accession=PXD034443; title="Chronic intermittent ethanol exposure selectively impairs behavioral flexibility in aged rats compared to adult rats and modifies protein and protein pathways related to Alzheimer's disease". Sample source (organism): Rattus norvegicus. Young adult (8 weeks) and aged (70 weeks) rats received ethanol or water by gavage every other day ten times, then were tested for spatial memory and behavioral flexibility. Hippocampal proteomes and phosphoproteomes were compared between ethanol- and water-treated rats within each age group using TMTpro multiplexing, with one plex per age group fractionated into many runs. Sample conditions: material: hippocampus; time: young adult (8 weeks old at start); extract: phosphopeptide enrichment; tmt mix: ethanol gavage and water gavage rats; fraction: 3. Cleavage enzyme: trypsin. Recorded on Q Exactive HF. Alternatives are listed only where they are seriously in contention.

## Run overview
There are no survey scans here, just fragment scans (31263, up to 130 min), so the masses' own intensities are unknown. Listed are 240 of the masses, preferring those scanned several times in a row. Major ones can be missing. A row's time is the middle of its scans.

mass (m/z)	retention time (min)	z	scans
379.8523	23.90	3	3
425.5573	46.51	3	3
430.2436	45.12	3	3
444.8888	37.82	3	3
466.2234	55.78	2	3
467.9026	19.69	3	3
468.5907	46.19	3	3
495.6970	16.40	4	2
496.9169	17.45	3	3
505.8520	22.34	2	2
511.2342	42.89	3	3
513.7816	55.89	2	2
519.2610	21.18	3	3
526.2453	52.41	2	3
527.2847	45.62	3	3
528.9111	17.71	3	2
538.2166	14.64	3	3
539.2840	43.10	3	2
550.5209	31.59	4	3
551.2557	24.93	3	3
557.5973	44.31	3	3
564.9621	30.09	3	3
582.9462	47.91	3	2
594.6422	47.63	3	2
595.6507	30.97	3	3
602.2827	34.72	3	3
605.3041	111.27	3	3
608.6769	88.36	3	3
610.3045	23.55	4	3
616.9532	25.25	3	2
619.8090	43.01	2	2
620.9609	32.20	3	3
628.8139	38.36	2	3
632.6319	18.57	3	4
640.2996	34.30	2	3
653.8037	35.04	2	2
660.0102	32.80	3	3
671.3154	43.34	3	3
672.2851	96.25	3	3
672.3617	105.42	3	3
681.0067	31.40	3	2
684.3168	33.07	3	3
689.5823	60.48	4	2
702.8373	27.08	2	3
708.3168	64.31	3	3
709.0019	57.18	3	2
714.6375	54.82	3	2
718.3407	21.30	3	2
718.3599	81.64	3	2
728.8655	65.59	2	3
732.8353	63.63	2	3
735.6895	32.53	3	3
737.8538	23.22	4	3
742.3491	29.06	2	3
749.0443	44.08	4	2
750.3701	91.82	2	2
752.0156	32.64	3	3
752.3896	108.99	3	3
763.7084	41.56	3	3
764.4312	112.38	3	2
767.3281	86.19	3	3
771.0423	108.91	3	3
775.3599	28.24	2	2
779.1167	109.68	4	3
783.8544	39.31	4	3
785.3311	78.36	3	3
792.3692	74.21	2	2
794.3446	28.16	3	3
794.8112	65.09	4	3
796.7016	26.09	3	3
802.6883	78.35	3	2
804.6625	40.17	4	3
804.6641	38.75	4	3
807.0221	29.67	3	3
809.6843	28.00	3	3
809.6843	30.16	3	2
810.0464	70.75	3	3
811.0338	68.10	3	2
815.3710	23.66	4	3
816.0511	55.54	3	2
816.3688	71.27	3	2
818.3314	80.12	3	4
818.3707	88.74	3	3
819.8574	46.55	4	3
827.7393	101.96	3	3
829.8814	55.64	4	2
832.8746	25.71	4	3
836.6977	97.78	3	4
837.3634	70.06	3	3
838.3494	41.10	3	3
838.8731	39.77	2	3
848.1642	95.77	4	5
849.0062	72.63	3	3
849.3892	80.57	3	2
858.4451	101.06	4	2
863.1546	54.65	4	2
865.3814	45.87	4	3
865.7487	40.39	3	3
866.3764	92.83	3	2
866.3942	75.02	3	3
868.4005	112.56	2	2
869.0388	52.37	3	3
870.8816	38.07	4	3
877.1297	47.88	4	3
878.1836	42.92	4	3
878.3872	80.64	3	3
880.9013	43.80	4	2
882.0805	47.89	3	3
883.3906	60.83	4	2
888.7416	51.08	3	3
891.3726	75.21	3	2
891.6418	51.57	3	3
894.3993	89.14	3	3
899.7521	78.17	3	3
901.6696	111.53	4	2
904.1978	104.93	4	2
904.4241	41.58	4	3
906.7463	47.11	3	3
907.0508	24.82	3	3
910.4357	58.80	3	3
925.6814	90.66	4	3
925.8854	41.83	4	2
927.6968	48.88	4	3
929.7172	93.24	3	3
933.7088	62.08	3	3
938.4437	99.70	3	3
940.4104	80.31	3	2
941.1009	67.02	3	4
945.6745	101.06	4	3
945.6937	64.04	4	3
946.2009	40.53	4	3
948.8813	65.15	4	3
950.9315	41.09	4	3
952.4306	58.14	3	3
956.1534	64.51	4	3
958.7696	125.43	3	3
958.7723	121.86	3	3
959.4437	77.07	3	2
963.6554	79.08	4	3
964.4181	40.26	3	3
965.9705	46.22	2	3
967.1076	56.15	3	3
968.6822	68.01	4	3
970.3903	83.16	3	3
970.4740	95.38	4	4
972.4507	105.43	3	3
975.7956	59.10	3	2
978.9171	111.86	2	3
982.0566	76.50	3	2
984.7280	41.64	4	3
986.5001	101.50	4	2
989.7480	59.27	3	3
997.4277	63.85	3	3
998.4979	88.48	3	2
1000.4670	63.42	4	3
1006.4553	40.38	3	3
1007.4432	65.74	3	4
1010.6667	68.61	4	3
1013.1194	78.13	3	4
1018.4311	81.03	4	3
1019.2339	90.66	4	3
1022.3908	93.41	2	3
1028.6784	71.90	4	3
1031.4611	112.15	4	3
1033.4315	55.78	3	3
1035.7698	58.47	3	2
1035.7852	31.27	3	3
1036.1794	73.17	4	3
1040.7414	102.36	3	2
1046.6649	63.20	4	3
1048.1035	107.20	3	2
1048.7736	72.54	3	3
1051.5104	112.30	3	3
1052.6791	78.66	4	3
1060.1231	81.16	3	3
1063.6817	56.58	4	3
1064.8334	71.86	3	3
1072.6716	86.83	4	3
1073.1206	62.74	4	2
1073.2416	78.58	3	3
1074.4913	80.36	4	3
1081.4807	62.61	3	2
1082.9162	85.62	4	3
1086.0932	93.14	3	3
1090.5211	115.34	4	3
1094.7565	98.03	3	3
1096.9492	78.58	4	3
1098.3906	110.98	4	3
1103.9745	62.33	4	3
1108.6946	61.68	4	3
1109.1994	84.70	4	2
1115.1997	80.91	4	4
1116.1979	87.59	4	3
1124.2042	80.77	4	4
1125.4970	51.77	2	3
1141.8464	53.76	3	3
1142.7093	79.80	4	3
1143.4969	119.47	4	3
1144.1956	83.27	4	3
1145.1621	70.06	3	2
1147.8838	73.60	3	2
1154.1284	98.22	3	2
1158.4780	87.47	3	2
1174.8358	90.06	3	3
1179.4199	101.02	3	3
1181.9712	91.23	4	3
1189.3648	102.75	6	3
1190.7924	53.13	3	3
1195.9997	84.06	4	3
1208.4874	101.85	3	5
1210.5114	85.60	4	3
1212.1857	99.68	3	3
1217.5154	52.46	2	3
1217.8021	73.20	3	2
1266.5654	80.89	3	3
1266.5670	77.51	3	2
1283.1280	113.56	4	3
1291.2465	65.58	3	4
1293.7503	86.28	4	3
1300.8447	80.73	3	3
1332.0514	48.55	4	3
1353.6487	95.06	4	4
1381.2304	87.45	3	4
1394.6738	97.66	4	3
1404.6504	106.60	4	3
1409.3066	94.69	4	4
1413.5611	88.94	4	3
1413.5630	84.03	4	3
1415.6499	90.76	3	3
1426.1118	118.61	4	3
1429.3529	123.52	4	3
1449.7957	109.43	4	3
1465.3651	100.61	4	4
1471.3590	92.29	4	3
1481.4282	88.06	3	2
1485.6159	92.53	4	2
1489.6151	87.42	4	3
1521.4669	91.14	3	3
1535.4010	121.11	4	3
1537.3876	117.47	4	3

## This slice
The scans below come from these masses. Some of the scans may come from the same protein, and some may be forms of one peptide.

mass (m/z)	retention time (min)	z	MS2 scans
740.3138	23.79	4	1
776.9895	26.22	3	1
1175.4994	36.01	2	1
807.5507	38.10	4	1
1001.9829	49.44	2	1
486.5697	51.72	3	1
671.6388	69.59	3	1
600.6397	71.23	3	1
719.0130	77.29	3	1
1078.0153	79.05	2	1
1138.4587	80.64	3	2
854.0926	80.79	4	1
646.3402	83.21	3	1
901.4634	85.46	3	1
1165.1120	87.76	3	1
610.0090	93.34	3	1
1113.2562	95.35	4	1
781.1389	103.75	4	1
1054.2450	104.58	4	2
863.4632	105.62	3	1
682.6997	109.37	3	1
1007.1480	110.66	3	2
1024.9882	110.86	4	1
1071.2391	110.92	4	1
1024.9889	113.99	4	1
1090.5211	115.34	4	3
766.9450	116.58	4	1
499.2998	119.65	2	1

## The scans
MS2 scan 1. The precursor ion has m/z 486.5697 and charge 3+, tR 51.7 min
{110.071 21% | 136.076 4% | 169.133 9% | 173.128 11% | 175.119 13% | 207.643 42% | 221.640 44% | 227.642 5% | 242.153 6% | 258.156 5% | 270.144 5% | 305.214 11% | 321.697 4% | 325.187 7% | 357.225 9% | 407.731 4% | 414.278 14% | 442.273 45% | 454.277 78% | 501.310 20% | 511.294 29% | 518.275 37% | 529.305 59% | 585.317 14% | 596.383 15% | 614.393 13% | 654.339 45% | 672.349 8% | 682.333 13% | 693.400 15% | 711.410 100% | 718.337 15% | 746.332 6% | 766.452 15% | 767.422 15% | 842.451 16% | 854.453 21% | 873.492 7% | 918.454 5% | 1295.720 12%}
Ions assigned:
y1 +R 175.119
y4 +PVM(ox) 518.275
b1 +(tmtpro)-H 442.273
b1^2+ 221.640
b2 +S 529.305
b3^2+ +I 321.697
y2-64 258.156
y3-64 357.225
y4-64 454.277
y5-64 585.317
y6-98 718.337
y8-98 918.454
b2-18 511.294
b4-98 711.410
b5-98 842.451
a1 414.278
a2 501.310
a3 614.393
Imm-H 110.071
intact tag 305.214
Suggested sequence: (tmtpro)-HSIS(ph)MPVM(ox)R
Match confidence: almost certain
Source protein: Tumor protein D52-like 2, isoform CRA_b (Tpd52l2, A6KM07)

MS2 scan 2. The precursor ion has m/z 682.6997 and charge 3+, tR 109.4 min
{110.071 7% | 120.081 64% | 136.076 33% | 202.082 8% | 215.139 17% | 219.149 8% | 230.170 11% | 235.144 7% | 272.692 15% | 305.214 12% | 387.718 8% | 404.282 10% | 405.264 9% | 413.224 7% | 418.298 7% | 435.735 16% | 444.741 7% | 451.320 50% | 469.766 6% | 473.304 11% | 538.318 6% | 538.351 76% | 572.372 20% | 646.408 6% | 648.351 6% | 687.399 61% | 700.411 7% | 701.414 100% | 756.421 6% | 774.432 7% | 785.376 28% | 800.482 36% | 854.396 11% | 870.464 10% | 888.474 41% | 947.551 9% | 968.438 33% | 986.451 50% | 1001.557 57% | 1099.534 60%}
Ions assigned:
y1 +K(tmtpro) 451.320
y2 +S 538.351
y3 +Y 701.414
y4 +V 800.482
y5 +F 947.551
b1 +(tmtpro)-V 404.282
b4 +S(ph)VD 785.376
b6 +SN 986.451
b7 +L 1099.534
b2-98 473.304
b3-98 572.372
b4-98 687.399
b5-98 774.432
b5-18 854.396
b6-98 888.474
b6-18 968.438
b7-98 1001.557
internal-SN 202.082
Imm-F 120.081
Imm-Y 136.076
intact tag 305.214
Suggested sequence: (tmtpro)-VS(ph)VDSNLFVYSK(tmtpro)
Match confidence: almost certain
Source protein: Dmx-like 2 (Dmxl2, F1M3W5)

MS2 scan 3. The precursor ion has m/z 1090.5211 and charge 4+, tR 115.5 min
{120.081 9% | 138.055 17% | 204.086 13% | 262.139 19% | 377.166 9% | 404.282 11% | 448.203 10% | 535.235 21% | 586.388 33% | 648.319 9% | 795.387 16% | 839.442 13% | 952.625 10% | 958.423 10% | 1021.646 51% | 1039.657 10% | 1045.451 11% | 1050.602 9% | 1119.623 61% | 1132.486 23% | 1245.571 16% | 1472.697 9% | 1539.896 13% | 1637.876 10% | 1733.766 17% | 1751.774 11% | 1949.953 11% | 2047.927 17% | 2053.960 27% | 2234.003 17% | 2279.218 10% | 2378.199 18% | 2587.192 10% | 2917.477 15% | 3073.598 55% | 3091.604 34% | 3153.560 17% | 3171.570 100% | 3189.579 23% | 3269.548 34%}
Ions assigned:
y8 958.423
y9 +S 1045.451
y10 +S 1132.486
y11 +L 1245.571
y13 +NL 1472.697
b13 1751.774
b16 +PAQ 2047.927
b17 +W 2234.003
b13-18 1733.766
b16-98 1949.953
Suggested sequence: (tmtpro)-TES(ph)IEEHATPNSAPAQWPGVSSLINLLSSAQDEDQPR
Match confidence: less likely
Close rivals: (tmtpro)-TESIEEHAT(ph)PNSAPAQWPGVSSLINLLSSAQDEDQPR [less likely]; (tmtpro)-T(ph)ESIEEHATPNSAPAQWPGVSSLINLLSSAQDEDQPR [less likely]
The site of the modification is ambiguous.
Source protein: Dmx-like 2 (Dmxl2, F1M3W5), if the peptide is right

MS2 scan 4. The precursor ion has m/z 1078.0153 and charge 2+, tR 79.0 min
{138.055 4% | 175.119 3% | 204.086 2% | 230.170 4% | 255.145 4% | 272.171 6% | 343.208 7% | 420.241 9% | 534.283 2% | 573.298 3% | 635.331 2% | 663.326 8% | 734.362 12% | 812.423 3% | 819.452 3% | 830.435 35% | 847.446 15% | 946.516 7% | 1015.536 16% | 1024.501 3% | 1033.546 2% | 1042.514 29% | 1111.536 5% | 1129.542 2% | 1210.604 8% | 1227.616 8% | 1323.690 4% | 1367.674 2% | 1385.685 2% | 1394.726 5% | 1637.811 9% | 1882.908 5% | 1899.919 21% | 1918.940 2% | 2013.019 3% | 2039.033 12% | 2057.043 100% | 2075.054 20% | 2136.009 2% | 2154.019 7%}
Ions assigned:
y1 +R 175.119
y2 +P 272.171
y3 +A 343.208
y5 +TE 573.298
y8 +GTV 830.435
y10 +PD 1042.514
b1 +(tmtpro)-D 420.241
b3 +GG 534.283
b4 +E 663.326
b5 +A 734.362
b6 +L 847.446
b7 +V 946.516
y2-17 255.145
y8-18 812.423
y10-18 1024.501
y11-98 1111.536
y12-98 1210.604
y13-98 1323.690
y14-98 1394.726
y17-98 1637.811
b8-98 1015.536
b10-98 1227.616
b12-98 1385.685
a4 635.331
a6 819.452
Suggested sequence: (tmtpro)-DGGEALVS(ph)PDGTVTEAPR
Match confidence: almost certain
Source protein: Adenosylhomocysteinase-like 2 (Ahcyl2, A0A8I6ABA9)

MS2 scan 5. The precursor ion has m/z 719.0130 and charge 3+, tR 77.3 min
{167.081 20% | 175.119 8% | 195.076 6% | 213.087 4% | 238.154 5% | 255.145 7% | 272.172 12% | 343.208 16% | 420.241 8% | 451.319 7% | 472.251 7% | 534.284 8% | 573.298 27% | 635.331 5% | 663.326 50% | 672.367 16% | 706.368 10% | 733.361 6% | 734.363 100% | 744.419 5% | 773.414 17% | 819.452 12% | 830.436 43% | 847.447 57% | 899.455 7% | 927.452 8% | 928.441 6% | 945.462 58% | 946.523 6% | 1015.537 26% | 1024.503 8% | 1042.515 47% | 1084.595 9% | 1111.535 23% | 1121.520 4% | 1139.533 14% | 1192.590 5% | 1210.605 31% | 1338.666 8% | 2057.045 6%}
The same neutral mass as scan 4, at another charge, but 2 min earlier. Recurring here: that scan's b6, b7, y1, y2, y3, y5, y8 and y10.
Ions assigned:
y1 +R 175.119
y2 +P 272.172
y3 +A 343.208
y4 +E 472.251
y5 +T 573.298
y6 +V 672.367
y7 +T 773.414
y8 +G 830.436
y9 +D 945.462
y10 +P 1042.515
b1 +(tmtpro)-D 420.241
b3 +GG 534.284
b4 +E 663.326
b5 +A 734.363
b6 +L 847.447
b7 +V 946.523
y2-17 255.145
y9-18 927.452
y9-17 928.441
y10-18 1024.503
y11-98 1111.535
y12-98 1210.605
b8-98 1015.537
a4 635.331
a5 706.368
a6 819.452
internal-PD 213.087
Suggested sequence: (tmtpro)-DGGEALVS(ph)PDGTVTEAPR
Match confidence: almost certain
Source protein: Adenosylhomocysteinase-like 2 (Ahcyl2, A0A8I6ABA9)

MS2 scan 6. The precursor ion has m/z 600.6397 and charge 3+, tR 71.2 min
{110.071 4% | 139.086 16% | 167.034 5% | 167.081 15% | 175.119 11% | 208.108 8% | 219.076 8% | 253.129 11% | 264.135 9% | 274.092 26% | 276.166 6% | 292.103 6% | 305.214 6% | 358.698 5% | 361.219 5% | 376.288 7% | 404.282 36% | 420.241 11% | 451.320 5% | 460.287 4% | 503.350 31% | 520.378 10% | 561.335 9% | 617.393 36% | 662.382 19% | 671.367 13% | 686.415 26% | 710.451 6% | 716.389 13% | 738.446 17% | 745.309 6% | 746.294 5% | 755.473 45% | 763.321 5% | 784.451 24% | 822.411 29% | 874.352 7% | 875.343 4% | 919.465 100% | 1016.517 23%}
Ions assigned:
y1 +R 175.119
y3 +VS 361.219
y4 +V 460.287
y5 +T 561.335
y6 +T 662.382
y7 +C(cam) 822.411
y8 +P 919.465
y9 +P 1016.517
b1 +(tmtpro)-V 404.282
b2 +V 503.350
b3 +N 617.393
b4-98 686.415
a1 376.288
intact tag 305.214
Suggested sequence: (tmtpro)-VVNS(ph)PPC(cam)TTVVSR
Match confidence: almost certain
Source protein: Ski oncogene (Ski, A0A0G2K628)

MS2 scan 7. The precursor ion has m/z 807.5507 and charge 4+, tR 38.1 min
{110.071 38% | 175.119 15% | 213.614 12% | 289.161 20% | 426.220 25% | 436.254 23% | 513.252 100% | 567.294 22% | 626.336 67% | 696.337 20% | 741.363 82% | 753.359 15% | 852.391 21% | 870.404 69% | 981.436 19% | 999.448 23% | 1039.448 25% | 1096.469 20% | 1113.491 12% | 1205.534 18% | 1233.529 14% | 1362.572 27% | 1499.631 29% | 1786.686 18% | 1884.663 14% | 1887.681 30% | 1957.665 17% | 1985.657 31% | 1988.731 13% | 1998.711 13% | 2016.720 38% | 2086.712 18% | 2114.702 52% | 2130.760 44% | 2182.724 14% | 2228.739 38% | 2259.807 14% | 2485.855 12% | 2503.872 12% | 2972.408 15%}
Ions assigned:
y1 +R 175.119
y2 +N 289.161
y3 +H 426.220
y3^2+ 213.614
y4 +S 513.252
y5 +I 626.336
y6 +D 741.363
y7 +E 870.404
y8 +E 999.448
y9 +N 1113.491
y7-18 852.391
y8-18 981.436
y9-17 1096.469
Imm-H 110.071
Suggested sequence: (tmtpro)-M(ox)EGNGNGHEHC(cam)S(ph)DC(cam)ENEEDISHNR
Match confidence: more likely than not
Close rivals: (tmtpro)-MEGNGNGHEH(ox)C(cam)S(ph)DC(cam)ENEEDISHNR [less likely]; (tmtpro)-MEGNGNGH(ox)EHC(cam)S(ph)DC(cam)ENEEDISHNR [less likely]
The site of the modification is ambiguous.
Source protein: Glycylpeptide N-tetradecanoyltransferase 1 (Nmt1, Q8K1Q0)

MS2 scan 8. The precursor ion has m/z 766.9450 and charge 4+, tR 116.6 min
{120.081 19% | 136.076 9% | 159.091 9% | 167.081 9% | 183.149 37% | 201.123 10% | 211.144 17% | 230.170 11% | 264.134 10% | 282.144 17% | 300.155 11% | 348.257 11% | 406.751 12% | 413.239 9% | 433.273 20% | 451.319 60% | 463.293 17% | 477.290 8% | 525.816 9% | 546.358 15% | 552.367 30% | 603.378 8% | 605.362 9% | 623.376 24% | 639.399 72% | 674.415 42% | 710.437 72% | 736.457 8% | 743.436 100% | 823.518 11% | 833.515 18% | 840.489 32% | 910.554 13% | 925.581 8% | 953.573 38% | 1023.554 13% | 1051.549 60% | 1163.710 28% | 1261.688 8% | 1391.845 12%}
Ions assigned:
y1 +K(tmtpro) 451.319
y2 +T 552.367
y3 +S 639.399
y4 +A 710.437
y5 +I 823.518
y6 +S 910.554
y11 1391.845
b1 +(tmtpro)-Q 433.273
b2 +L 546.358
b3 +Q 674.415
b6 +S(ph)PL 1051.549
b8 +PL 1261.688
b4-98 743.436
b5-98 840.489
b6-98 953.573
b8-98 1163.710
a6 1023.554
internal-PL-28 183.149
internal-LS 201.123
internal-PL 211.144
internal-PTT-18 282.144
internal-PTT 300.155
internal-LPTT 413.239
internal-PLPTTL 623.376
Suggested sequence: (tmtpro)-QLQS(ph)PLPLPTTLPLLSASIASTK(tmtpro)
Match confidence: almost certain
Source protein: Dmx-like 2 (Dmxl2, F1M3W5)

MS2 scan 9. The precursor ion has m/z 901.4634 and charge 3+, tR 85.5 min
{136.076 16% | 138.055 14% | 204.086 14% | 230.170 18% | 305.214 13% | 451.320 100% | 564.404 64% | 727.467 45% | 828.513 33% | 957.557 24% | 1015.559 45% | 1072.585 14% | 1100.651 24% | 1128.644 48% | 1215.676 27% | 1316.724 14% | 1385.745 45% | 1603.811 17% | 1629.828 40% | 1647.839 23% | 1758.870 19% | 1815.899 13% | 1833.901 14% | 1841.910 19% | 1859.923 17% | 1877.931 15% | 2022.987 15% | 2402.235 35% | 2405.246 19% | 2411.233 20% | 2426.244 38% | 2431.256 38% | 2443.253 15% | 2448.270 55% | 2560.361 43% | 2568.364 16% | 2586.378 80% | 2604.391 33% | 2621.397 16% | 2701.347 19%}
Ions assigned:
y1 +K(tmtpro) 451.320
y2 +I 564.404
y3 +Y 727.467
y4 +T 828.513
y5 +E 957.557
y6 +D 1072.585
b6 1015.559
b7 +L 1128.644
b8 +S 1215.676
b9 +T 1316.724
b10-98 1385.745
b12-98 1647.839
b14-98 1877.931
a7 1100.651
Imm-Y 136.076
intact tag 305.214
Suggested sequence: (tmtpro)-RNPNTQLSTS(ph)FDETYIK(tmtpro)
Match confidence: highly likely
Source protein: Neuronal tyrosine-phosphorylated phosphoinositide-3-kinase adaptor 2 (Nyap2, A0A8I5ZK71)

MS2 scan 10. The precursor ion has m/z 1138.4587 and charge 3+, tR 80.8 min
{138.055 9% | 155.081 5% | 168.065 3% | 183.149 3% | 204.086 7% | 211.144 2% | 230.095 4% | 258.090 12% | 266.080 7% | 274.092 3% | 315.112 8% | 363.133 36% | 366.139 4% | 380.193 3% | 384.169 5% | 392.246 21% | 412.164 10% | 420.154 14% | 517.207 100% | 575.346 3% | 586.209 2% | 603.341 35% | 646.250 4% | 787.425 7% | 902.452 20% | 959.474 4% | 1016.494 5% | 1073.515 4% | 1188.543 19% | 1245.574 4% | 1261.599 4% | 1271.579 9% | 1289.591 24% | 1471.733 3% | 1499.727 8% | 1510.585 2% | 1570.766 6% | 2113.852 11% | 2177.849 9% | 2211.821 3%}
Ions assigned:
y2 +C(cam)S 266.080
y3 +P 363.133
y4 +G 420.154
y5 +P 517.207
y6 +E 646.250
b1 +(tmtpro)-S 392.246
b3 +PN 603.341
b5 +PS 787.425
b6 +D 902.452
b7 +G 959.474
b8 +G 1016.494
b9 +G 1073.515
b10 +D 1188.543
b11 +T 1289.591
b13 +PL 1499.727
b14 +A 1570.766
b11-18 1271.579
a3 575.346
a11 1261.599
a13 1471.733
internal-PG 155.081
internal-PL-28 183.149
internal-PL 211.144
internal-PC(cam)-28 230.095
internal-PC(cam) 258.090
internal-GPC(cam) 315.112
internal-PGPC(cam) 412.164
Suggested sequence: (tmtpro)-SPNPSDGGGDTPLAQS(ph)DEEDGDGGGAEPGPC(cam)S
Match confidence: almost certain
Source protein: Dysbindin domain-containing protein 2 (Dbndd2, A0ABK0LCG8)

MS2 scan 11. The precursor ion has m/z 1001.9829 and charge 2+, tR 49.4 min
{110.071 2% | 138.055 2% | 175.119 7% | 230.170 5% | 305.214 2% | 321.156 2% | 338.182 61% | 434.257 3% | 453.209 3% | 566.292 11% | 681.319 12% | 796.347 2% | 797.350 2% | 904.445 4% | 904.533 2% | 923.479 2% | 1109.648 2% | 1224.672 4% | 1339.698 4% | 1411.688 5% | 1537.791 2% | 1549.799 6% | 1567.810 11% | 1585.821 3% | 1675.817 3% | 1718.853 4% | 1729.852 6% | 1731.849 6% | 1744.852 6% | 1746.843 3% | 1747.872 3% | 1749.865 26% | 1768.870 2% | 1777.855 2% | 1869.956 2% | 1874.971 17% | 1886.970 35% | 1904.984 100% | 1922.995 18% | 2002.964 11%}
Ions assigned:
y1 +R 175.119
y2 +Y 338.182
y3 +D 453.209
y4 +I 566.292
y5 +D 681.319
y6 +D 796.347
b1 +(tmtpro)-E 434.257
y2-17 321.156
b5-98 1109.648
b6-98 1224.672
b7-98 1339.698
b9-98 1567.810
parent 2002.964
intact tag 305.214
Suggested sequence: (tmtpro)-ES(ph)K(tmtpro)SSDDIDYR
Match confidence: about even
Close rivals: (tmtpro)-ESK(tmtpro)S(ph)SDDIDYR [less likely]; (tmtpro)-ESK(tmtpro)SS(ph)DDIDYR [less likely]
The site of the modification is ambiguous.
Source protein: Dmx-like 2 (Dmxl2, F1M3W5)

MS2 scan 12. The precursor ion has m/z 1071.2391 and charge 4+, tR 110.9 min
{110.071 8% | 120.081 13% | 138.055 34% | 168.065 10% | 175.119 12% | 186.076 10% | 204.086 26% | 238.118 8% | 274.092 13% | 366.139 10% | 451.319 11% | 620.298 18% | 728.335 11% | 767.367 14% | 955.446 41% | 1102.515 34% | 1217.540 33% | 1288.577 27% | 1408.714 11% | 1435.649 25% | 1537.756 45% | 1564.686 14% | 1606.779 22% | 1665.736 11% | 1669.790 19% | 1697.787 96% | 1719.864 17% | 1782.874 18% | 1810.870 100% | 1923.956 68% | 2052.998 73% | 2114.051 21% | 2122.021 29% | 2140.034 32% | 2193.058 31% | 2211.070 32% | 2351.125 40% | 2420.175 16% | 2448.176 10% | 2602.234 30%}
Ions assigned:
y1 +R 175.119
y5 620.298
y6 +F 767.367
y8 +ST 955.446
y9 +F 1102.515
y10 +D 1217.540
y11 +A 1288.577
y12 +F 1435.649
y13 +E 1564.686
y14 +T 1665.736
b11 1408.714
b12 +E 1537.756
b13 +C(cam) 1697.787
b14 +I 1810.870
b15 +L 1923.956
b16 +E 2052.998
b17 +S 2140.034
b18 +A 2211.070
b17-18 2122.021
b18-18 2193.058
b20-98 2351.125
b21-98 2448.176
a13 1669.790
a14 1782.874
Imm-F 120.081
Suggested sequence: (tmtpro)-GSRPLSTSC(cam)GTEC(cam)ILESAAS(ph)PATEFADFSTFSQTER
Match confidence: highly likely
Source protein: Aftiphilin (Aftph, A0A8I5ZX25)

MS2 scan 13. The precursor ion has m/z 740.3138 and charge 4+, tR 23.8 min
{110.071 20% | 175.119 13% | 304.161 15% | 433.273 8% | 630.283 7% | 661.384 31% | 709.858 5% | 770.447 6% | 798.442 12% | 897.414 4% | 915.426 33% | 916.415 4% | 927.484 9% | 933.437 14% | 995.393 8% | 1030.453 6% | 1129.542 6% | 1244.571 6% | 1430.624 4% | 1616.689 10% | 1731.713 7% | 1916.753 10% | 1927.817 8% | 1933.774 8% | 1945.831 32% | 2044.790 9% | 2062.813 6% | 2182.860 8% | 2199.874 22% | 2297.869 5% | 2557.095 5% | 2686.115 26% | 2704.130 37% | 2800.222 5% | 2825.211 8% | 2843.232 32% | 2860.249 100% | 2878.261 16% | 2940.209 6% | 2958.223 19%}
Ions assigned:
y1 +R 175.119
y2 +E 304.161
y18 2297.869
b1 +(tmtpro)-Q 433.273
b3 +LD 661.384
b4 +H 798.442
b5 +E 927.484
b7 +SD 1129.542
b8 +D 1244.571
b10 +AD 1430.624
b14 1945.831
y5-98 630.283
y7-98 915.426
y7-18 995.393
y8-98 1030.453
y13-98 1616.689
y14-98 1731.713
y16-98 1933.774
y17-98 2062.813
y18-98 2199.874
b14-18 1927.817
b19-98 2557.095
a4 770.447
parent 2958.223
Imm-H 110.071
Suggested sequence: (tmtpro)-QLDHESDDADREDDERS(ph)QEER
Match confidence: almost certain
Source protein: Dmx-like 2 (Dmxl2, F1M3W5)

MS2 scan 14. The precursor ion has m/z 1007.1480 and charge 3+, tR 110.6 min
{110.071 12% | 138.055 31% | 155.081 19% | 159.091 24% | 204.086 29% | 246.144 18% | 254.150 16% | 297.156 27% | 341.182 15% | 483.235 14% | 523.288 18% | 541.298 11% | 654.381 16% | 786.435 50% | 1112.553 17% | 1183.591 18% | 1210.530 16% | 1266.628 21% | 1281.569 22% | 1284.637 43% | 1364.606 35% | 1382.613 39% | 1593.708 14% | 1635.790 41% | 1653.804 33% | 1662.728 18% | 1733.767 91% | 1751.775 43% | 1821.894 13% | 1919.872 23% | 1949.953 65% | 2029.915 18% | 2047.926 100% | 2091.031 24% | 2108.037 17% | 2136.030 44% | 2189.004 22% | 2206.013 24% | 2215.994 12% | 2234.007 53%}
Ions assigned:
y2 +IN 246.144
y8 786.435
b7 1210.530
b8 +A 1281.569
b9 +T 1382.613
b11 +PN 1593.708
b13 +SA 1751.775
b15 +PA 1919.872
b16 +Q 2047.926
b17 +W 2234.007
b7-98 1112.553
b8-98 1183.591
b9-98 1284.637
b9-18 1364.606
b12-18 1662.728
b13-98 1653.804
b13-18 1733.767
b15-98 1821.894
b16-98 1949.953
b16-18 2029.915
b17-98 2136.030
b17-18 2215.994
a17 2206.013
internal-PG 155.081
internal-PGV 254.150
internal-PAQ 297.156
internal-PGVS 341.182
internal-PAQW 483.235
internal-PGVSSL 541.298
Imm-H 110.071
Imm-W 159.091
Suggested sequence: (tmtpro)-TES(ph)IEEHATPNSAPAQWPGVSSLIN
Match confidence: more likely than not
Close rivals: (tmtpro)-T(ph)ESIEEHATPNSAPAQWPGVSSLIN [less likely]
The site of the modification is ambiguous.
Source protein: Dmx-like 2 (Dmxl2, F1M3W5)

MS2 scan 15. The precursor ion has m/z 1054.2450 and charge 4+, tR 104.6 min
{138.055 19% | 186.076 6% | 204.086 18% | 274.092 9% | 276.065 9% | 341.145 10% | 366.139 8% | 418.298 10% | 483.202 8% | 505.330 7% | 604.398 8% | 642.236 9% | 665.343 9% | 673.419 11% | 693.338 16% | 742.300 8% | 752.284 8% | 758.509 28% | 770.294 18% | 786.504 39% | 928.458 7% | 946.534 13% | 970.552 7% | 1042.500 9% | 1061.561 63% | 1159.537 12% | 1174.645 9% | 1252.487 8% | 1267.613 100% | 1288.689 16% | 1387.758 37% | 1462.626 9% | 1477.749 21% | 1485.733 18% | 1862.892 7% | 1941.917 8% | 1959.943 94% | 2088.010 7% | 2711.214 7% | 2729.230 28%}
Ions assigned:
y8 928.458
y9 +N 1042.500
y11 +PQ 1267.613
y13 +PI 1477.749
y17 1862.892
y18 +P 1959.943
y20 +GA 2088.010
y27 2729.230
b1 +(tmtpro)-L 418.298
b2 +S 505.330
b3 +V 604.398
b7 1159.537
b10 +LNV 1485.733
y18-18 1941.917
y27-18 2711.214
b4-98 673.419
b5-98 786.504
b6-98 946.534
b7-98 1061.561
b8-98 1174.645
b9-98 1288.689
b10-98 1387.758
internal-C(cam)D 276.065
internal-PGAD 341.145
internal-PPAGC(cam) 483.202
Suggested sequence: (tmtpro)-LSVS(ph)LC(cam)DLNVPGADGEDGAPPAGC(cam)PIPQNSLNSQHSR
Match confidence: highly likely
Source protein: E3 ubiquitin-protein ligase NEURL1 (Neurl1, A0A8I5ZN22)

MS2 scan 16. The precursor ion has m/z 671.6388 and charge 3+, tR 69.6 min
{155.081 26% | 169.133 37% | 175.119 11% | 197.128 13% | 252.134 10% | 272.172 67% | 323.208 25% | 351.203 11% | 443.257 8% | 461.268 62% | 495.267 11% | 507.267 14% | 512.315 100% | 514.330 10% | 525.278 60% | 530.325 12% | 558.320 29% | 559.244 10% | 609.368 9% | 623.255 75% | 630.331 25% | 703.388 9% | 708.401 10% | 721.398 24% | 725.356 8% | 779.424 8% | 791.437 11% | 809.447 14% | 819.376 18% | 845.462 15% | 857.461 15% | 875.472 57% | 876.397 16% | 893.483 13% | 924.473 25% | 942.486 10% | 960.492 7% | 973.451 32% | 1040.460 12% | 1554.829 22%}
Ions assigned:
y1 +R 175.119
y2 +P 272.172
y5 +PSS(ph) 623.255
y7 +PV 819.376
y8 +G 876.397
y9 +P 973.451
b2 +(tmtpro)-SS(ph) 559.244
b7 1040.460
y5-98 525.278
y7-98 721.398
y9-98 875.472
b2-98 461.268
b3-98 558.320
b7-98 942.486
internal-PG 155.081
internal-PV-28 169.133
internal-PV 197.128
internal-PGP 252.134
internal-PGPV 351.203
Suggested sequence: (tmtpro)-SS(ph)PPATDPGPVPSS(ph)PR
Match confidence: more likely than not
Close rivals: (tmtpro)-S(ph)SPPATDPGPVPSS(ph)PR [less likely]; (tmtpro)-SS(ph)PPATDPGPVPS(ph)SPR [less likely]
The site of the modification is ambiguous.
Source protein: UBX domain-containing protein 1 (Ubxn1, Q499N6)

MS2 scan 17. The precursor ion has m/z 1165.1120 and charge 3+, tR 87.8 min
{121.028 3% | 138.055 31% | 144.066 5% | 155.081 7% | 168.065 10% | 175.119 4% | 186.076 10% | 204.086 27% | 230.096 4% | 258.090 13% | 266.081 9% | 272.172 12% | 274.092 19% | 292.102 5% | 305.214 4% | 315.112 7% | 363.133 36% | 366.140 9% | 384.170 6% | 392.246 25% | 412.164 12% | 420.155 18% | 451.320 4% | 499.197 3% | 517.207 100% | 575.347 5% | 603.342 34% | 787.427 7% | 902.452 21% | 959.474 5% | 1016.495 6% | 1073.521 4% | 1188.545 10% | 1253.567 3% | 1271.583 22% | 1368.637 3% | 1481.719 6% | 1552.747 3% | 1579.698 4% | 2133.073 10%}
Relative to scan 10, this peptide measures about 79.96 Da heavier. Shared peaks include that scan's b7, b8, b9, b10, y2, y3, y4 and y5. Moved by the same mass: that scan's b13 to 1579.698.
Ions assigned:
y2 +C(cam)S 266.081
y3 +P 363.133
y4 +G 420.155
y5 +P 517.207
b1 +(tmtpro)-S 392.246
b3 +PN 603.342
b5 +PS 787.427
b6 +D 902.452
b7 +G 959.474
b8 +G 1016.495
b9 +G 1073.521
b10 +D 1188.545
b13 +T(ph)PL 1579.698
y5-18 499.197
b11-98 1271.583
b12-98 1368.637
b13-98 1481.719
b14-98 1552.747
a3 575.347
internal-PG 155.081
internal-PC(cam)-28 230.096
internal-PC(cam) 258.090
internal-GPC(cam) 315.112
internal-PGPC(cam) 412.164
intact tag 305.214
Suggested sequence: (tmtpro)-SPNPSDGGGDT(ph)PLAQS(ph)DEEDGDGGGAEPGPC(cam)S
Match confidence: almost certain
Source protein: Dysbindin domain-containing protein 2 (Dbndd2, A0ABK0LCG8)

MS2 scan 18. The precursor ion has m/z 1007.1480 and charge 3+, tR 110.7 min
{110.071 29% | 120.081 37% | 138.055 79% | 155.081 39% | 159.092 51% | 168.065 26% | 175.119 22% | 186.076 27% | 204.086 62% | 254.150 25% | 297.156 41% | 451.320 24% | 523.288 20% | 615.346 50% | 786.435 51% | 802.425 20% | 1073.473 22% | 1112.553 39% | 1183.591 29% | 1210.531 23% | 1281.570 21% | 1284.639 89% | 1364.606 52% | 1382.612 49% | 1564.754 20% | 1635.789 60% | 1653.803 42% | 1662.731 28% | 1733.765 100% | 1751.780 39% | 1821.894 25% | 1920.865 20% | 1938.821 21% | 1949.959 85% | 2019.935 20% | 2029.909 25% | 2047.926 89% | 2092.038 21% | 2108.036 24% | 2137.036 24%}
Ions assigned:
y8 786.435
b6 1073.473
b7 +H 1210.531
b8 +A 1281.570
b9 +T 1382.612
b13 1751.780
b16 +PAQ 2047.926
b7-98 1112.553
b8-98 1183.591
b9-98 1284.639
b9-18 1364.606
b12-18 1662.731
b13-98 1653.803
b13-18 1733.765
b15-98 1821.894
b16-98 1949.959
b16-18 2029.909
a16 2019.935
internal-PG 155.081
internal-PGV 254.150
internal-PAQ 297.156
Imm-H 110.071
Imm-W 159.092
Suggested sequence: (tmtpro)-TES(ph)IEEHATPNSAPAQWPGVSSLIN
Match confidence: highly likely
Close rivals: (tmtpro)-T(ph)ESIEEHATPNSAPAQWPGVSSLIN [less likely]
The site of the modification is ambiguous.
Source protein: Dmx-like 2 (Dmxl2, F1M3W5)

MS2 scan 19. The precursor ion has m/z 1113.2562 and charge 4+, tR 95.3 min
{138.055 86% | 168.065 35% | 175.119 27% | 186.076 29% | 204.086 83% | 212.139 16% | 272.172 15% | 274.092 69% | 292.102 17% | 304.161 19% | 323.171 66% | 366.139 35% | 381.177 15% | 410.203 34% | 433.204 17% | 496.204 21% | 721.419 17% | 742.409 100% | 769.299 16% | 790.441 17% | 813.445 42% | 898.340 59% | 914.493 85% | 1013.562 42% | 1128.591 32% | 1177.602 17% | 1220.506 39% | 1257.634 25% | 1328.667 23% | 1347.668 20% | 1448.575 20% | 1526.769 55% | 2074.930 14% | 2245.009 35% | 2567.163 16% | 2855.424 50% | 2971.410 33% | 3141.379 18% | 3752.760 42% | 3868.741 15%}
Ions assigned: nothing assigned
Suggested sequence: unknown

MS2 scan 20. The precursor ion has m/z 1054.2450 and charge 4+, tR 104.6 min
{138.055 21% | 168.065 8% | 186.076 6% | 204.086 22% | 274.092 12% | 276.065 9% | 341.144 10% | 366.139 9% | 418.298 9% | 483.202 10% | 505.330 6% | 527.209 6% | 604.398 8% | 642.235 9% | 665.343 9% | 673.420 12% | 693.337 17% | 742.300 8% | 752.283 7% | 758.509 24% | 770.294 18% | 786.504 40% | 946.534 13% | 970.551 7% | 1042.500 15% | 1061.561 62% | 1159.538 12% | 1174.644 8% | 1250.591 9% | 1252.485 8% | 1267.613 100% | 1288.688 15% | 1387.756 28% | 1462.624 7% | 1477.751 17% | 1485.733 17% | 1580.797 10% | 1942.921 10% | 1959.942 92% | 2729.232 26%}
The same precursor as scan 15 and at about the same time. Shared peaks include that scan's b3, b7, b10, y9, y11, y13, y18 and y27.
Ions assigned:
y9 1042.500
y11 +PQ 1267.613
y13 +PI 1477.751
y18 1959.942
y27 2729.232
b1 +(tmtpro)-L 418.298
b2 +S 505.330
b3 +V 604.398
b7 1159.538
b10 +LNV 1485.733
y11-17 1250.591
y18-17 1942.921
b4-98 673.420
b5-98 786.504
b6-98 946.534
b7-98 1061.561
b8-98 1174.644
b9-98 1288.688
b10-98 1387.756
internal-C(cam)D 276.065
internal-PGAD 341.144
internal-PPAGC(cam) 483.202
internal-PGADGE 527.209
Suggested sequence: (tmtpro)-LSVS(ph)LC(cam)DLNVPGADGEDGAPPAGC(cam)PIPQNSLNSQHSR
Match confidence: highly likely
Source protein: E3 ubiquitin-protein ligase NEURL1 (Neurl1, A0A8I5ZN22)

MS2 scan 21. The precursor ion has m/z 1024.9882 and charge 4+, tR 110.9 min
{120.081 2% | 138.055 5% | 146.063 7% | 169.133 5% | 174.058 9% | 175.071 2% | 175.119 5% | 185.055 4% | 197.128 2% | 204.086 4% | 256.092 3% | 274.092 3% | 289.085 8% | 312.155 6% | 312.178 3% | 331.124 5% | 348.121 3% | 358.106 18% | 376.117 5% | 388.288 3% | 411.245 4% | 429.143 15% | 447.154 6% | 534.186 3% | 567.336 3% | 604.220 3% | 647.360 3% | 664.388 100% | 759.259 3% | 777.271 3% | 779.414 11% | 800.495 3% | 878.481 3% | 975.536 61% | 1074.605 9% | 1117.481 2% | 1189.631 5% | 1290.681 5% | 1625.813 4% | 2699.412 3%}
Ions assigned:
y1 +R 175.119
y2 +H 312.178
y3 +V 411.245
y5 +GV 567.336
y6 +P 664.388
y7 +D 779.414
y8 +V 878.481
y9 +P 975.536
y10 +V 1074.605
y11 +D 1189.631
y12 +T 1290.681
y22 2699.412
b1 +(ac)-M 174.058
b2 +D 289.085
b3 +S 376.117
b4 +A 447.154
b5 +S 534.186
b7 +QD 777.271
b10 +INL 1117.481
y6-17 647.360
b3-18 358.106
b4-18 429.143
b7-18 759.259
a1 146.063
a3 348.121
internal-VP-28 169.133
internal-VP 197.128
internal-DVP 312.155
internal-SQD 331.124
internal-PNK(tmtpro)GV 800.495
Imm-F 120.081
Suggested sequence: (ac)-MDSASQDINLNS(ph)PNK(tmtpro)GVLSDFM(ox)TDVPVDPGVVHR
Match confidence: highly likely
Close rivals: (ac)-MDSASQDINLNSPNK(tmtpro)GVLS(ph)DFM(ox)TDVPVDPGVVHR [less likely]
The site of the modification is ambiguous.
Source protein: Tumor protein D52-like 2, isoform CRA_b (Tpd52l2, A6KM07)

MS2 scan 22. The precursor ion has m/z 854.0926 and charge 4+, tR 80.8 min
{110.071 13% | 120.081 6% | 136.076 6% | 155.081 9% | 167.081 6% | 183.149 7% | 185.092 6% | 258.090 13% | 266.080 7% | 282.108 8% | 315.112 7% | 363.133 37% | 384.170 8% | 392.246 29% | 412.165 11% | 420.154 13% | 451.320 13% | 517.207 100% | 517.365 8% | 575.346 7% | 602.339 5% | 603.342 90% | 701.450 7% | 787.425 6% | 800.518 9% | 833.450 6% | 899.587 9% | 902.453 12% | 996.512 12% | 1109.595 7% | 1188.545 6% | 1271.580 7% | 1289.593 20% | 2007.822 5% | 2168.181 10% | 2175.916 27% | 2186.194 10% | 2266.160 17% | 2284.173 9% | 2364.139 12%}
Same neutral mass as scan 10, at another charge and at about the same time. Recurring here: scan 10's b5, b6, b10, b11, y2, y3, y4 and y5.
Ions assigned:
y2 +C(cam)S 266.080
y3 +P 363.133
y4 +G 420.154
y5 +P 517.207
b1 +(tmtpro)-S 392.246
b3 +PN 603.342
b5 +PS 787.425
b6 +D 902.453
b10 1188.545
b11 +T 1289.593
b11-18 1271.580
a3 575.346
internal-PG 155.081
internal-PS-18 167.081
internal-PS 185.092
internal-PC(cam) 258.090
internal-GPC(cam) 315.112
internal-PGPC(cam) 412.165
Suggested sequence: (tmtpro)-SPNPSDGGGDTPLAQS(ph)DEEDGDGGGAEPGPC(cam)S
Match confidence: highly likely
Source protein: Dysbindin domain-containing protein 2 (Dbndd2, A0ABK0LCG8)

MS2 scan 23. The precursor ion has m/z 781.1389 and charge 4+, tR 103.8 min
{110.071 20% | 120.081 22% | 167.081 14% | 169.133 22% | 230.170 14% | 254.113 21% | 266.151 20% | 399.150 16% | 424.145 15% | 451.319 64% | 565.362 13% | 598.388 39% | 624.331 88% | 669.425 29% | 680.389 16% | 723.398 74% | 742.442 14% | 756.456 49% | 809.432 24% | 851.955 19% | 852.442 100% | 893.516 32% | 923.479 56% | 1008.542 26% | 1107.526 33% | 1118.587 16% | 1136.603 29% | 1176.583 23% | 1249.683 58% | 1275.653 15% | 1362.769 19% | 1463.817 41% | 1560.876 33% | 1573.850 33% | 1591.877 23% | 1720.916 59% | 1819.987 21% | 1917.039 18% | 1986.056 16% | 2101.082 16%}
Ions assigned:
y1 +K(tmtpro) 451.319
y2 +F 598.388
y3 +A 669.425
y4 +S 756.456
y5 +H 893.516
y6 +D 1008.542
y7 +Q 1136.603
y8 +I 1249.683
y9 +I 1362.769
y10 +T 1463.817
y11 +Q 1591.877
y12 +E 1720.916
y13 +V 1819.987
y14 +P 1917.039
b3 +(tmtpro)-FGD 624.331
b4 +V 723.398
b5 +E 852.442
b6 +A 923.479
y7-18 1118.587
y12-18^2+ 851.955
y15-98 1986.056
y16-98 2101.082
b8-98 1107.526
Imm-H 110.071
Imm-F 120.081
Suggested sequence: (tmtpro)-FGDVEADS(ph)PVEQTIIQDHSAFK(tmtpro)
Match confidence: almost certain
Source protein: Dmx-like 2 (Dmxl2, F1M3W5)

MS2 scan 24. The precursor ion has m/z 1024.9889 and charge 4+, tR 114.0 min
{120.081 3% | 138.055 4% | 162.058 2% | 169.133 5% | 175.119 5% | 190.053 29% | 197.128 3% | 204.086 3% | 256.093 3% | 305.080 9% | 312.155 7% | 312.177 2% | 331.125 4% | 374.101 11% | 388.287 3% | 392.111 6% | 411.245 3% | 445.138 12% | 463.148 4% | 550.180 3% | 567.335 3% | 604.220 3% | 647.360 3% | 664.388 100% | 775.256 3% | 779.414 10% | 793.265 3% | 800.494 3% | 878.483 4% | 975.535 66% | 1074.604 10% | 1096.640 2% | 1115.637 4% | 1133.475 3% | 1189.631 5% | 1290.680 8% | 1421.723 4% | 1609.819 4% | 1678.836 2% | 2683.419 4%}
Same precursor as scan 21, but 3 min later. A modification may sit on another residue here, which would move the fragments between the two sites. Shared peaks include that scan's y5, y6, y7, y8, y9, y10, y11 and y12.
Ions assigned:
y1 +R 175.119
y2 +H 312.177
y3 +V 411.245
y5 +GV 567.335
y6 +P 664.388
y7 +D 779.414
y8 +V 878.483
y9 +P 975.535
y10 +V 1074.604
y11 +D 1189.631
y12 +T 1290.680
y13 +M 1421.723
y22 2683.419
b1 +(ac)-M(ox) 190.053
b2 +D 305.080
b3 +S 392.111
b4 +A 463.148
b5 +S 550.180
b7 +QD 793.265
b10 +INL 1133.475
y6-17 647.360
b3-18 374.101
b4-18 445.138
b7-18 775.256
a1 162.058
internal-VP-28 169.133
internal-VP 197.128
internal-DVP 312.155
internal-SQD 331.125
internal-PNK(tmtpro)GV 800.494
Imm-F 120.081
Suggested sequence: (ac)-M(ox)DSASQDINLNS(ph)PNK(tmtpro)GVLSDFMTDVPVDPGVVHR
Match confidence: highly likely
Close rivals: (ac)-M(ox)DSASQDINLNSPNK(tmtpro)GVLS(ph)DFMTDVPVDPGVVHR [less likely]
The site of the modification is ambiguous.
Source protein: Tumor protein D52-like 2, isoform CRA_b (Tpd52l2, A6KM07)

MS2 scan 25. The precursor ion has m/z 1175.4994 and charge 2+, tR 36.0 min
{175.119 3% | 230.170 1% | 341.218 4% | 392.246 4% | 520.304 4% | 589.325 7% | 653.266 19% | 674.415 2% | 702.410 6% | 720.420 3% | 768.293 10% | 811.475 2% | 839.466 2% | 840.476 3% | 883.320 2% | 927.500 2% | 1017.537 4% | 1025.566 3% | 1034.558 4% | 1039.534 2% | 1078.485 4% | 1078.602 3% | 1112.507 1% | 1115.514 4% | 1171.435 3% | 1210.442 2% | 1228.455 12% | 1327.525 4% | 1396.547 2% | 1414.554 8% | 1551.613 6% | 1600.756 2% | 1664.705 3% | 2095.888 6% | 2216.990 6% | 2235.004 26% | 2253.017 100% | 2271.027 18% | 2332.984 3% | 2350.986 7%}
Ions assigned:
y1 +R 175.119
y6 653.266
y7 +D 768.293
y8 +D 883.320
b1 +(tmtpro)-S 392.246
b2 +Q 520.304
b3-98 589.325
b4-98 702.410
b5-98 839.466
b7-98 1025.566
Suggested sequence: (tmtpro)-SQS(ph)LHSVGGTEDDSSC(cam)GSR
Match confidence: more likely than not
Close rivals: (tmtpro)-SQSLHS(ph)VGGTEDDSSC(cam)GSR [less likely]
The site of the modification is ambiguous.
Source protein: Neuronal tyrosine-phosphorylated phosphoinositide-3-kinase adaptor 2 (Nyap2, A0A8I5ZK71)

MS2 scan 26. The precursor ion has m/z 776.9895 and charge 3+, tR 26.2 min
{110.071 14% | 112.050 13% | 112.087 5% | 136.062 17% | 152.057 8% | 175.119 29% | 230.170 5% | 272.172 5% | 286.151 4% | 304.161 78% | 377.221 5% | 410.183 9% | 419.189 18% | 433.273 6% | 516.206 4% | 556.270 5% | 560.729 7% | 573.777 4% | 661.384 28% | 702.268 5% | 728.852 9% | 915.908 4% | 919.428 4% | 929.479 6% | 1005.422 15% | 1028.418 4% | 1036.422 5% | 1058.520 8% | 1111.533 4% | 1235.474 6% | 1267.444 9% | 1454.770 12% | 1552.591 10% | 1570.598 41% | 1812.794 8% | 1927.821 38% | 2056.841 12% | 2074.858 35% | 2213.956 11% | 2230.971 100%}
Compared with scan 13, the neutral mass is about 629.28 Da lighter. The peaks in common include that scan's b1, b3, y1 and y2.
Ions assigned:
y1 +R 175.119
y2 +E 304.161
y3 +D 419.189
y6^2+ +RED 410.183
y8 +AD 1005.422
y9^2+ +D 560.729
y10 +D 1235.474
b1 +(tmtpro)-Q 433.273
b3 +LD 661.384
y2-18 286.151
y4-18 516.206
y13-98 1570.598
b7-98 1111.533
b7-98^2+ 556.270
b13-98 1812.794
b14-98 1927.821
Imm-H 110.071
Imm-R-17 112.087
Suggested sequence: (tmtpro)-QLDHES(ph)DDADREDDER
Match confidence: almost certain
Source protein: Dmx-like 2 (Dmxl2, F1M3W5)

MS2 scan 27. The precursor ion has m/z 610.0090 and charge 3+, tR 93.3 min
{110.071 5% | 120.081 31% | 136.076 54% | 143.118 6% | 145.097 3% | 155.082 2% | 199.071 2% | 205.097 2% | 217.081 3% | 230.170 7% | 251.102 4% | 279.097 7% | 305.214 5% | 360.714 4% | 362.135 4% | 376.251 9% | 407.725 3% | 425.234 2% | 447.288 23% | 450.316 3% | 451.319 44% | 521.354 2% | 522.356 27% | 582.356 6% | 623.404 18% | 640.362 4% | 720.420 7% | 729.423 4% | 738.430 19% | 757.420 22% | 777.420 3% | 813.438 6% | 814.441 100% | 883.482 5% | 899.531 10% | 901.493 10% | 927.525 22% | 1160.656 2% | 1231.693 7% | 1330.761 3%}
Ions assigned:
y1 +K(tmtpro) 451.319
y2 +A 522.356
y3 +T 623.404
y4 +D 738.430
y5 +Y 901.493
b1 +(tmtpro)-A 376.251
b2 +A 447.288
b4 +YF 757.420
b5 +G 814.441
b6 +I 927.525
y4-18 720.420
y4-18^2+ 360.714
y5-18 883.482
a3 582.356
a4 729.423
a6 899.531
internal-DT-18 199.071
internal-FG 205.097
internal-DT 217.081
internal-YD-28 251.102
internal-YD 279.097
Imm-F 120.081
Imm-Y 136.076
intact tag 305.214
Suggested sequence: (tmtpro)-AAYFGIYDTAK(tmtpro)
Match confidence: almost certain
Source protein: ADP/ATP translocase 2 (Slc25a5, Q09073)

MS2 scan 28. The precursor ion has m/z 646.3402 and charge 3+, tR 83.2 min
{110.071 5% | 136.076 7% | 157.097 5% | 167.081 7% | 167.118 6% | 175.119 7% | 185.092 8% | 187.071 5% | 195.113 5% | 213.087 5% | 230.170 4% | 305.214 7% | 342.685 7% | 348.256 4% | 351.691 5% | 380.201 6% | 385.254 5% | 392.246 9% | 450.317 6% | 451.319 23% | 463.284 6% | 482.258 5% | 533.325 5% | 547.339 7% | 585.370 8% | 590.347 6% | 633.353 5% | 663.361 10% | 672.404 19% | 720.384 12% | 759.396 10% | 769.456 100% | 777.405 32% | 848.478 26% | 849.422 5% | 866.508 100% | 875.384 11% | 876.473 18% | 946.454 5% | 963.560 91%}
Ions assigned:
y1 +R 175.119
y3 +PL 385.254
y5 +VT 585.370
y6 +S 672.404
y7 +P 769.456
y8 +P 866.508
y9 +P 963.560
b1 +(tmtpro)-S 392.246
b2 +A 463.284
b6 875.384
b4-98 633.353
b5-98 720.384
b6-98 777.405
b7-98 876.473
internal-GV 157.097
internal-PS-18 167.081
internal-PP-28 167.118
internal-PS 185.092
internal-PP 195.113
internal-PPSVT 482.258
intact tag 305.214
Suggested sequence: (tmtpro)-SAS(ph)TSGVPPPSVTPLR
Match confidence: about even
Close rivals: (tmtpro)-SASTS(ph)GVPPPSVTPLR [less likely]; (tmtpro)-SAST(ph)SGVPPPSVTPLR [less likely]
The site of the modification is ambiguous.
Source protein: Neuronal tyrosine-phosphorylated phosphoinositide-3-kinase adaptor 2 (Nyap2, A0A8I5ZK71)

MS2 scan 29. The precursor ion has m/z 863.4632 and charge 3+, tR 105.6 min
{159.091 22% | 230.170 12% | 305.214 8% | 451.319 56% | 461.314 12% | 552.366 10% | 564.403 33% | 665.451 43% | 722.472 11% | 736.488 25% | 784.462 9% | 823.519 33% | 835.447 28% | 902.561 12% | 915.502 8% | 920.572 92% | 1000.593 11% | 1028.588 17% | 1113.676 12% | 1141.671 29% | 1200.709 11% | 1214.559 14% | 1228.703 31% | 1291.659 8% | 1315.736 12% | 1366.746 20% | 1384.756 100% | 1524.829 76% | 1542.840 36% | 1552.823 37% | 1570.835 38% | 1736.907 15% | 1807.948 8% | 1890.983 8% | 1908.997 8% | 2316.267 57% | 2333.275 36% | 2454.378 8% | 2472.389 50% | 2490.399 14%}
Ions assigned:
y1 +K(tmtpro) 451.319
y2 +L 564.403
y3 +T 665.451
y4 +A 736.488
y5 +S 823.519
y6 +P 920.572
b1 +(tmtpro)-R 461.314
b4 +PPE 784.462
b5 +M 915.502
b6 +L 1028.588
b7 +L 1141.671
b8 +S 1228.703
b9 +S 1315.736
y6-18 902.561
b10-98 1384.756
b11-98 1570.835
a6 1000.593
a7 1113.676
a8 1200.709
Imm-W 159.091
intact tag 305.214
Suggested sequence: (tmtpro)-RPPEMLLSSS(ph)WPSATLK(tmtpro)
Match confidence: highly likely
Close rivals: (tmtpro)-RPPEMLLSS(ph)SWPSATLK(tmtpro) [less likely]
The site of the modification is ambiguous.
Source protein: Proline rich 18 (Prr18, A0A8I6AGM4)

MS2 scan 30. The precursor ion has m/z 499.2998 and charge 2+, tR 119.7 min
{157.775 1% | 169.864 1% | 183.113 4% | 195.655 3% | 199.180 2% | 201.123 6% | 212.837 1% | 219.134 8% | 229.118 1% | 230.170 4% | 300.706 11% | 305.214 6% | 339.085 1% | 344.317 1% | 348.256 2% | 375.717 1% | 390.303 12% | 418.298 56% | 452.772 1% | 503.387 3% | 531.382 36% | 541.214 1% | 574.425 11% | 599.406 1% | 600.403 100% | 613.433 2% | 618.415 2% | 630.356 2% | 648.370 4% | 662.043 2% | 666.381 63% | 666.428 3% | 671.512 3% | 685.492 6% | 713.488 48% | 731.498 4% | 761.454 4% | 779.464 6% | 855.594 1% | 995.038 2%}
Ions assigned: nothing assigned
Suggested sequence: none found

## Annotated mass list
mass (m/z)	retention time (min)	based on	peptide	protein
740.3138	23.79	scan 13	(tmtpro)-QLDHESDDADREDDERS(ph)QEER	Dmxl2
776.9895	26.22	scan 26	(tmtpro)-QLDHES(ph)DDADREDDER	Dmxl2
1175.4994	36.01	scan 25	(tmtpro)-SQS(ph)LHSVGGTEDDSSC(cam)GSR (site uncertain)	Nyap2
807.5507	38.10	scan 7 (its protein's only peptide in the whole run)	(tmtpro)-M(ox)EGNGNGHEHC(cam)S(ph)DC(cam)ENEEDISHNR (site uncertain)	Nmt1 (rests on one peptide)
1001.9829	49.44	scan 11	(tmtpro)-ES(ph)K(tmtpro)SSDDIDYR (site uncertain)	Dmxl2
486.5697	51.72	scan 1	(tmtpro)-HSIS(ph)MPVM(ox)R	Tpd52l2
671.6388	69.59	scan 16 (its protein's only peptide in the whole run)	(tmtpro)-SS(ph)PPATDPGPVPSS(ph)PR (site uncertain)	Ubxn1 (rests on one peptide)
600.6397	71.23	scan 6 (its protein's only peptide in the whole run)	(tmtpro)-VVNS(ph)PPC(cam)TTVVSR	Ski (rests on one peptide)
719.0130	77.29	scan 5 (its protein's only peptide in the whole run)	(tmtpro)-DGGEALVS(ph)PDGTVTEAPR	Ahcyl2 (rests on one peptide)
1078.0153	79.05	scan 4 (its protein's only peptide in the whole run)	(tmtpro)-DGGEALVS(ph)PDGTVTEAPR	Ahcyl2 (rests on one peptide)
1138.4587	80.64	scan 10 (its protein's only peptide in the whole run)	(tmtpro)-SPNPSDGGGDTPLAQS(ph)DEEDGDGGGAEPGPC(cam)S	Dbndd2 (rests on one peptide)
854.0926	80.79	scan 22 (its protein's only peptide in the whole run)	(tmtpro)-SPNPSDGGGDTPLAQS(ph)DEEDGDGGGAEPGPC(cam)S	Dbndd2 (rests on one peptide)
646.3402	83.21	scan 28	(tmtpro)-SAS(ph)TSGVPPPSVTPLR (site uncertain)	Nyap2
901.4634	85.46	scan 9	(tmtpro)-RNPNTQLSTS(ph)FDETYIK(tmtpro)	Nyap2
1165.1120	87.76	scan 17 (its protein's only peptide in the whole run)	(tmtpro)-SPNPSDGGGDT(ph)PLAQS(ph)DEEDGDGGGAEPGPC(cam)S	Dbndd2 (rests on one peptide)
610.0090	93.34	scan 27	(tmtpro)-AAYFGIYDTAK(tmtpro)	Slc25a5
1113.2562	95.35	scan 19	unlabelled	-
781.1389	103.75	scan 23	(tmtpro)-FGDVEADS(ph)PVEQTIIQDHSAFK(tmtpro)	Dmxl2
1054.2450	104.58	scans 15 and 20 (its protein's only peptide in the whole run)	(tmtpro)-LSVS(ph)LC(cam)DLNVPGADGEDGAPPAGC(cam)PIPQNSLNSQHSR	Neurl1 (rests on one peptide)
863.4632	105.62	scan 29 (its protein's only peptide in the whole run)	(tmtpro)-RPPEMLLSSS(ph)WPSATLK(tmtpro) (site uncertain)	Prr18 (rests on one peptide)
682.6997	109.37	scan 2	(tmtpro)-VS(ph)VDSNLFVYSK(tmtpro)	Dmxl2
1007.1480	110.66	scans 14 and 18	(tmtpro)-TES(ph)IEEHATPNSAPAQWPGVSSLIN (site uncertain)	Dmxl2
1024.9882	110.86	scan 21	(ac)-MDSASQDINLNS(ph)PNK(tmtpro)GVLSDFM(ox)TDVPVDPGVVHR (site uncertain)	Tpd52l2
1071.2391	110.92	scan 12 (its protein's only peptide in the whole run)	(tmtpro)-GSRPLSTSC(cam)GTEC(cam)ILESAAS(ph)PATEFADFSTFSQTER	Aftph (rests on one peptide)
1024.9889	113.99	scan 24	(ac)-M(ox)DSASQDINLNS(ph)PNK(tmtpro)GVLSDFMTDVPVDPGVVHR (site uncertain)	Tpd52l2
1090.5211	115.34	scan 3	(tmtpro)-TES(ph)IEEHATPNSAPAQWPGVSSLINLLSSAQDEDQPR (only a guess)	Dmxl2, if the peptide is right
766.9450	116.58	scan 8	(tmtpro)-QLQS(ph)PLPLPTTLPLLSASIASTK(tmtpro)	Dmxl2
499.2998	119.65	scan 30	unlabelled	-

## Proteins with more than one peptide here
- Scans 1, 21 and 24: 2 peptides of Tumor protein D52-like 2, isoform CRA_b (Tpd52l2, A6KM07). These scans cover residues 1-34 and 174-182 of its 229 residues.
- Scans 2, 8, 11, 13, 14, 18, 23 and 26: 7 peptides of Dmx-like 2 (Dmxl2, F1M3W5). These scans cover residues 418-438, 1141-1152, 1282-1303, 2191-2213, 2301-2325 and 2728-2738 of its 3056 residues. Scan 3 may belong here too.
- Scans 9, 25 and 28: 3 peptides of Neuronal tyrosine-phosphorylated phosphoinositide-3-kinase adaptor 2 (Nyap2, A0A8I5ZK71). These scans cover residues 118-136, 229-245 and 650-665 of its 749 residues.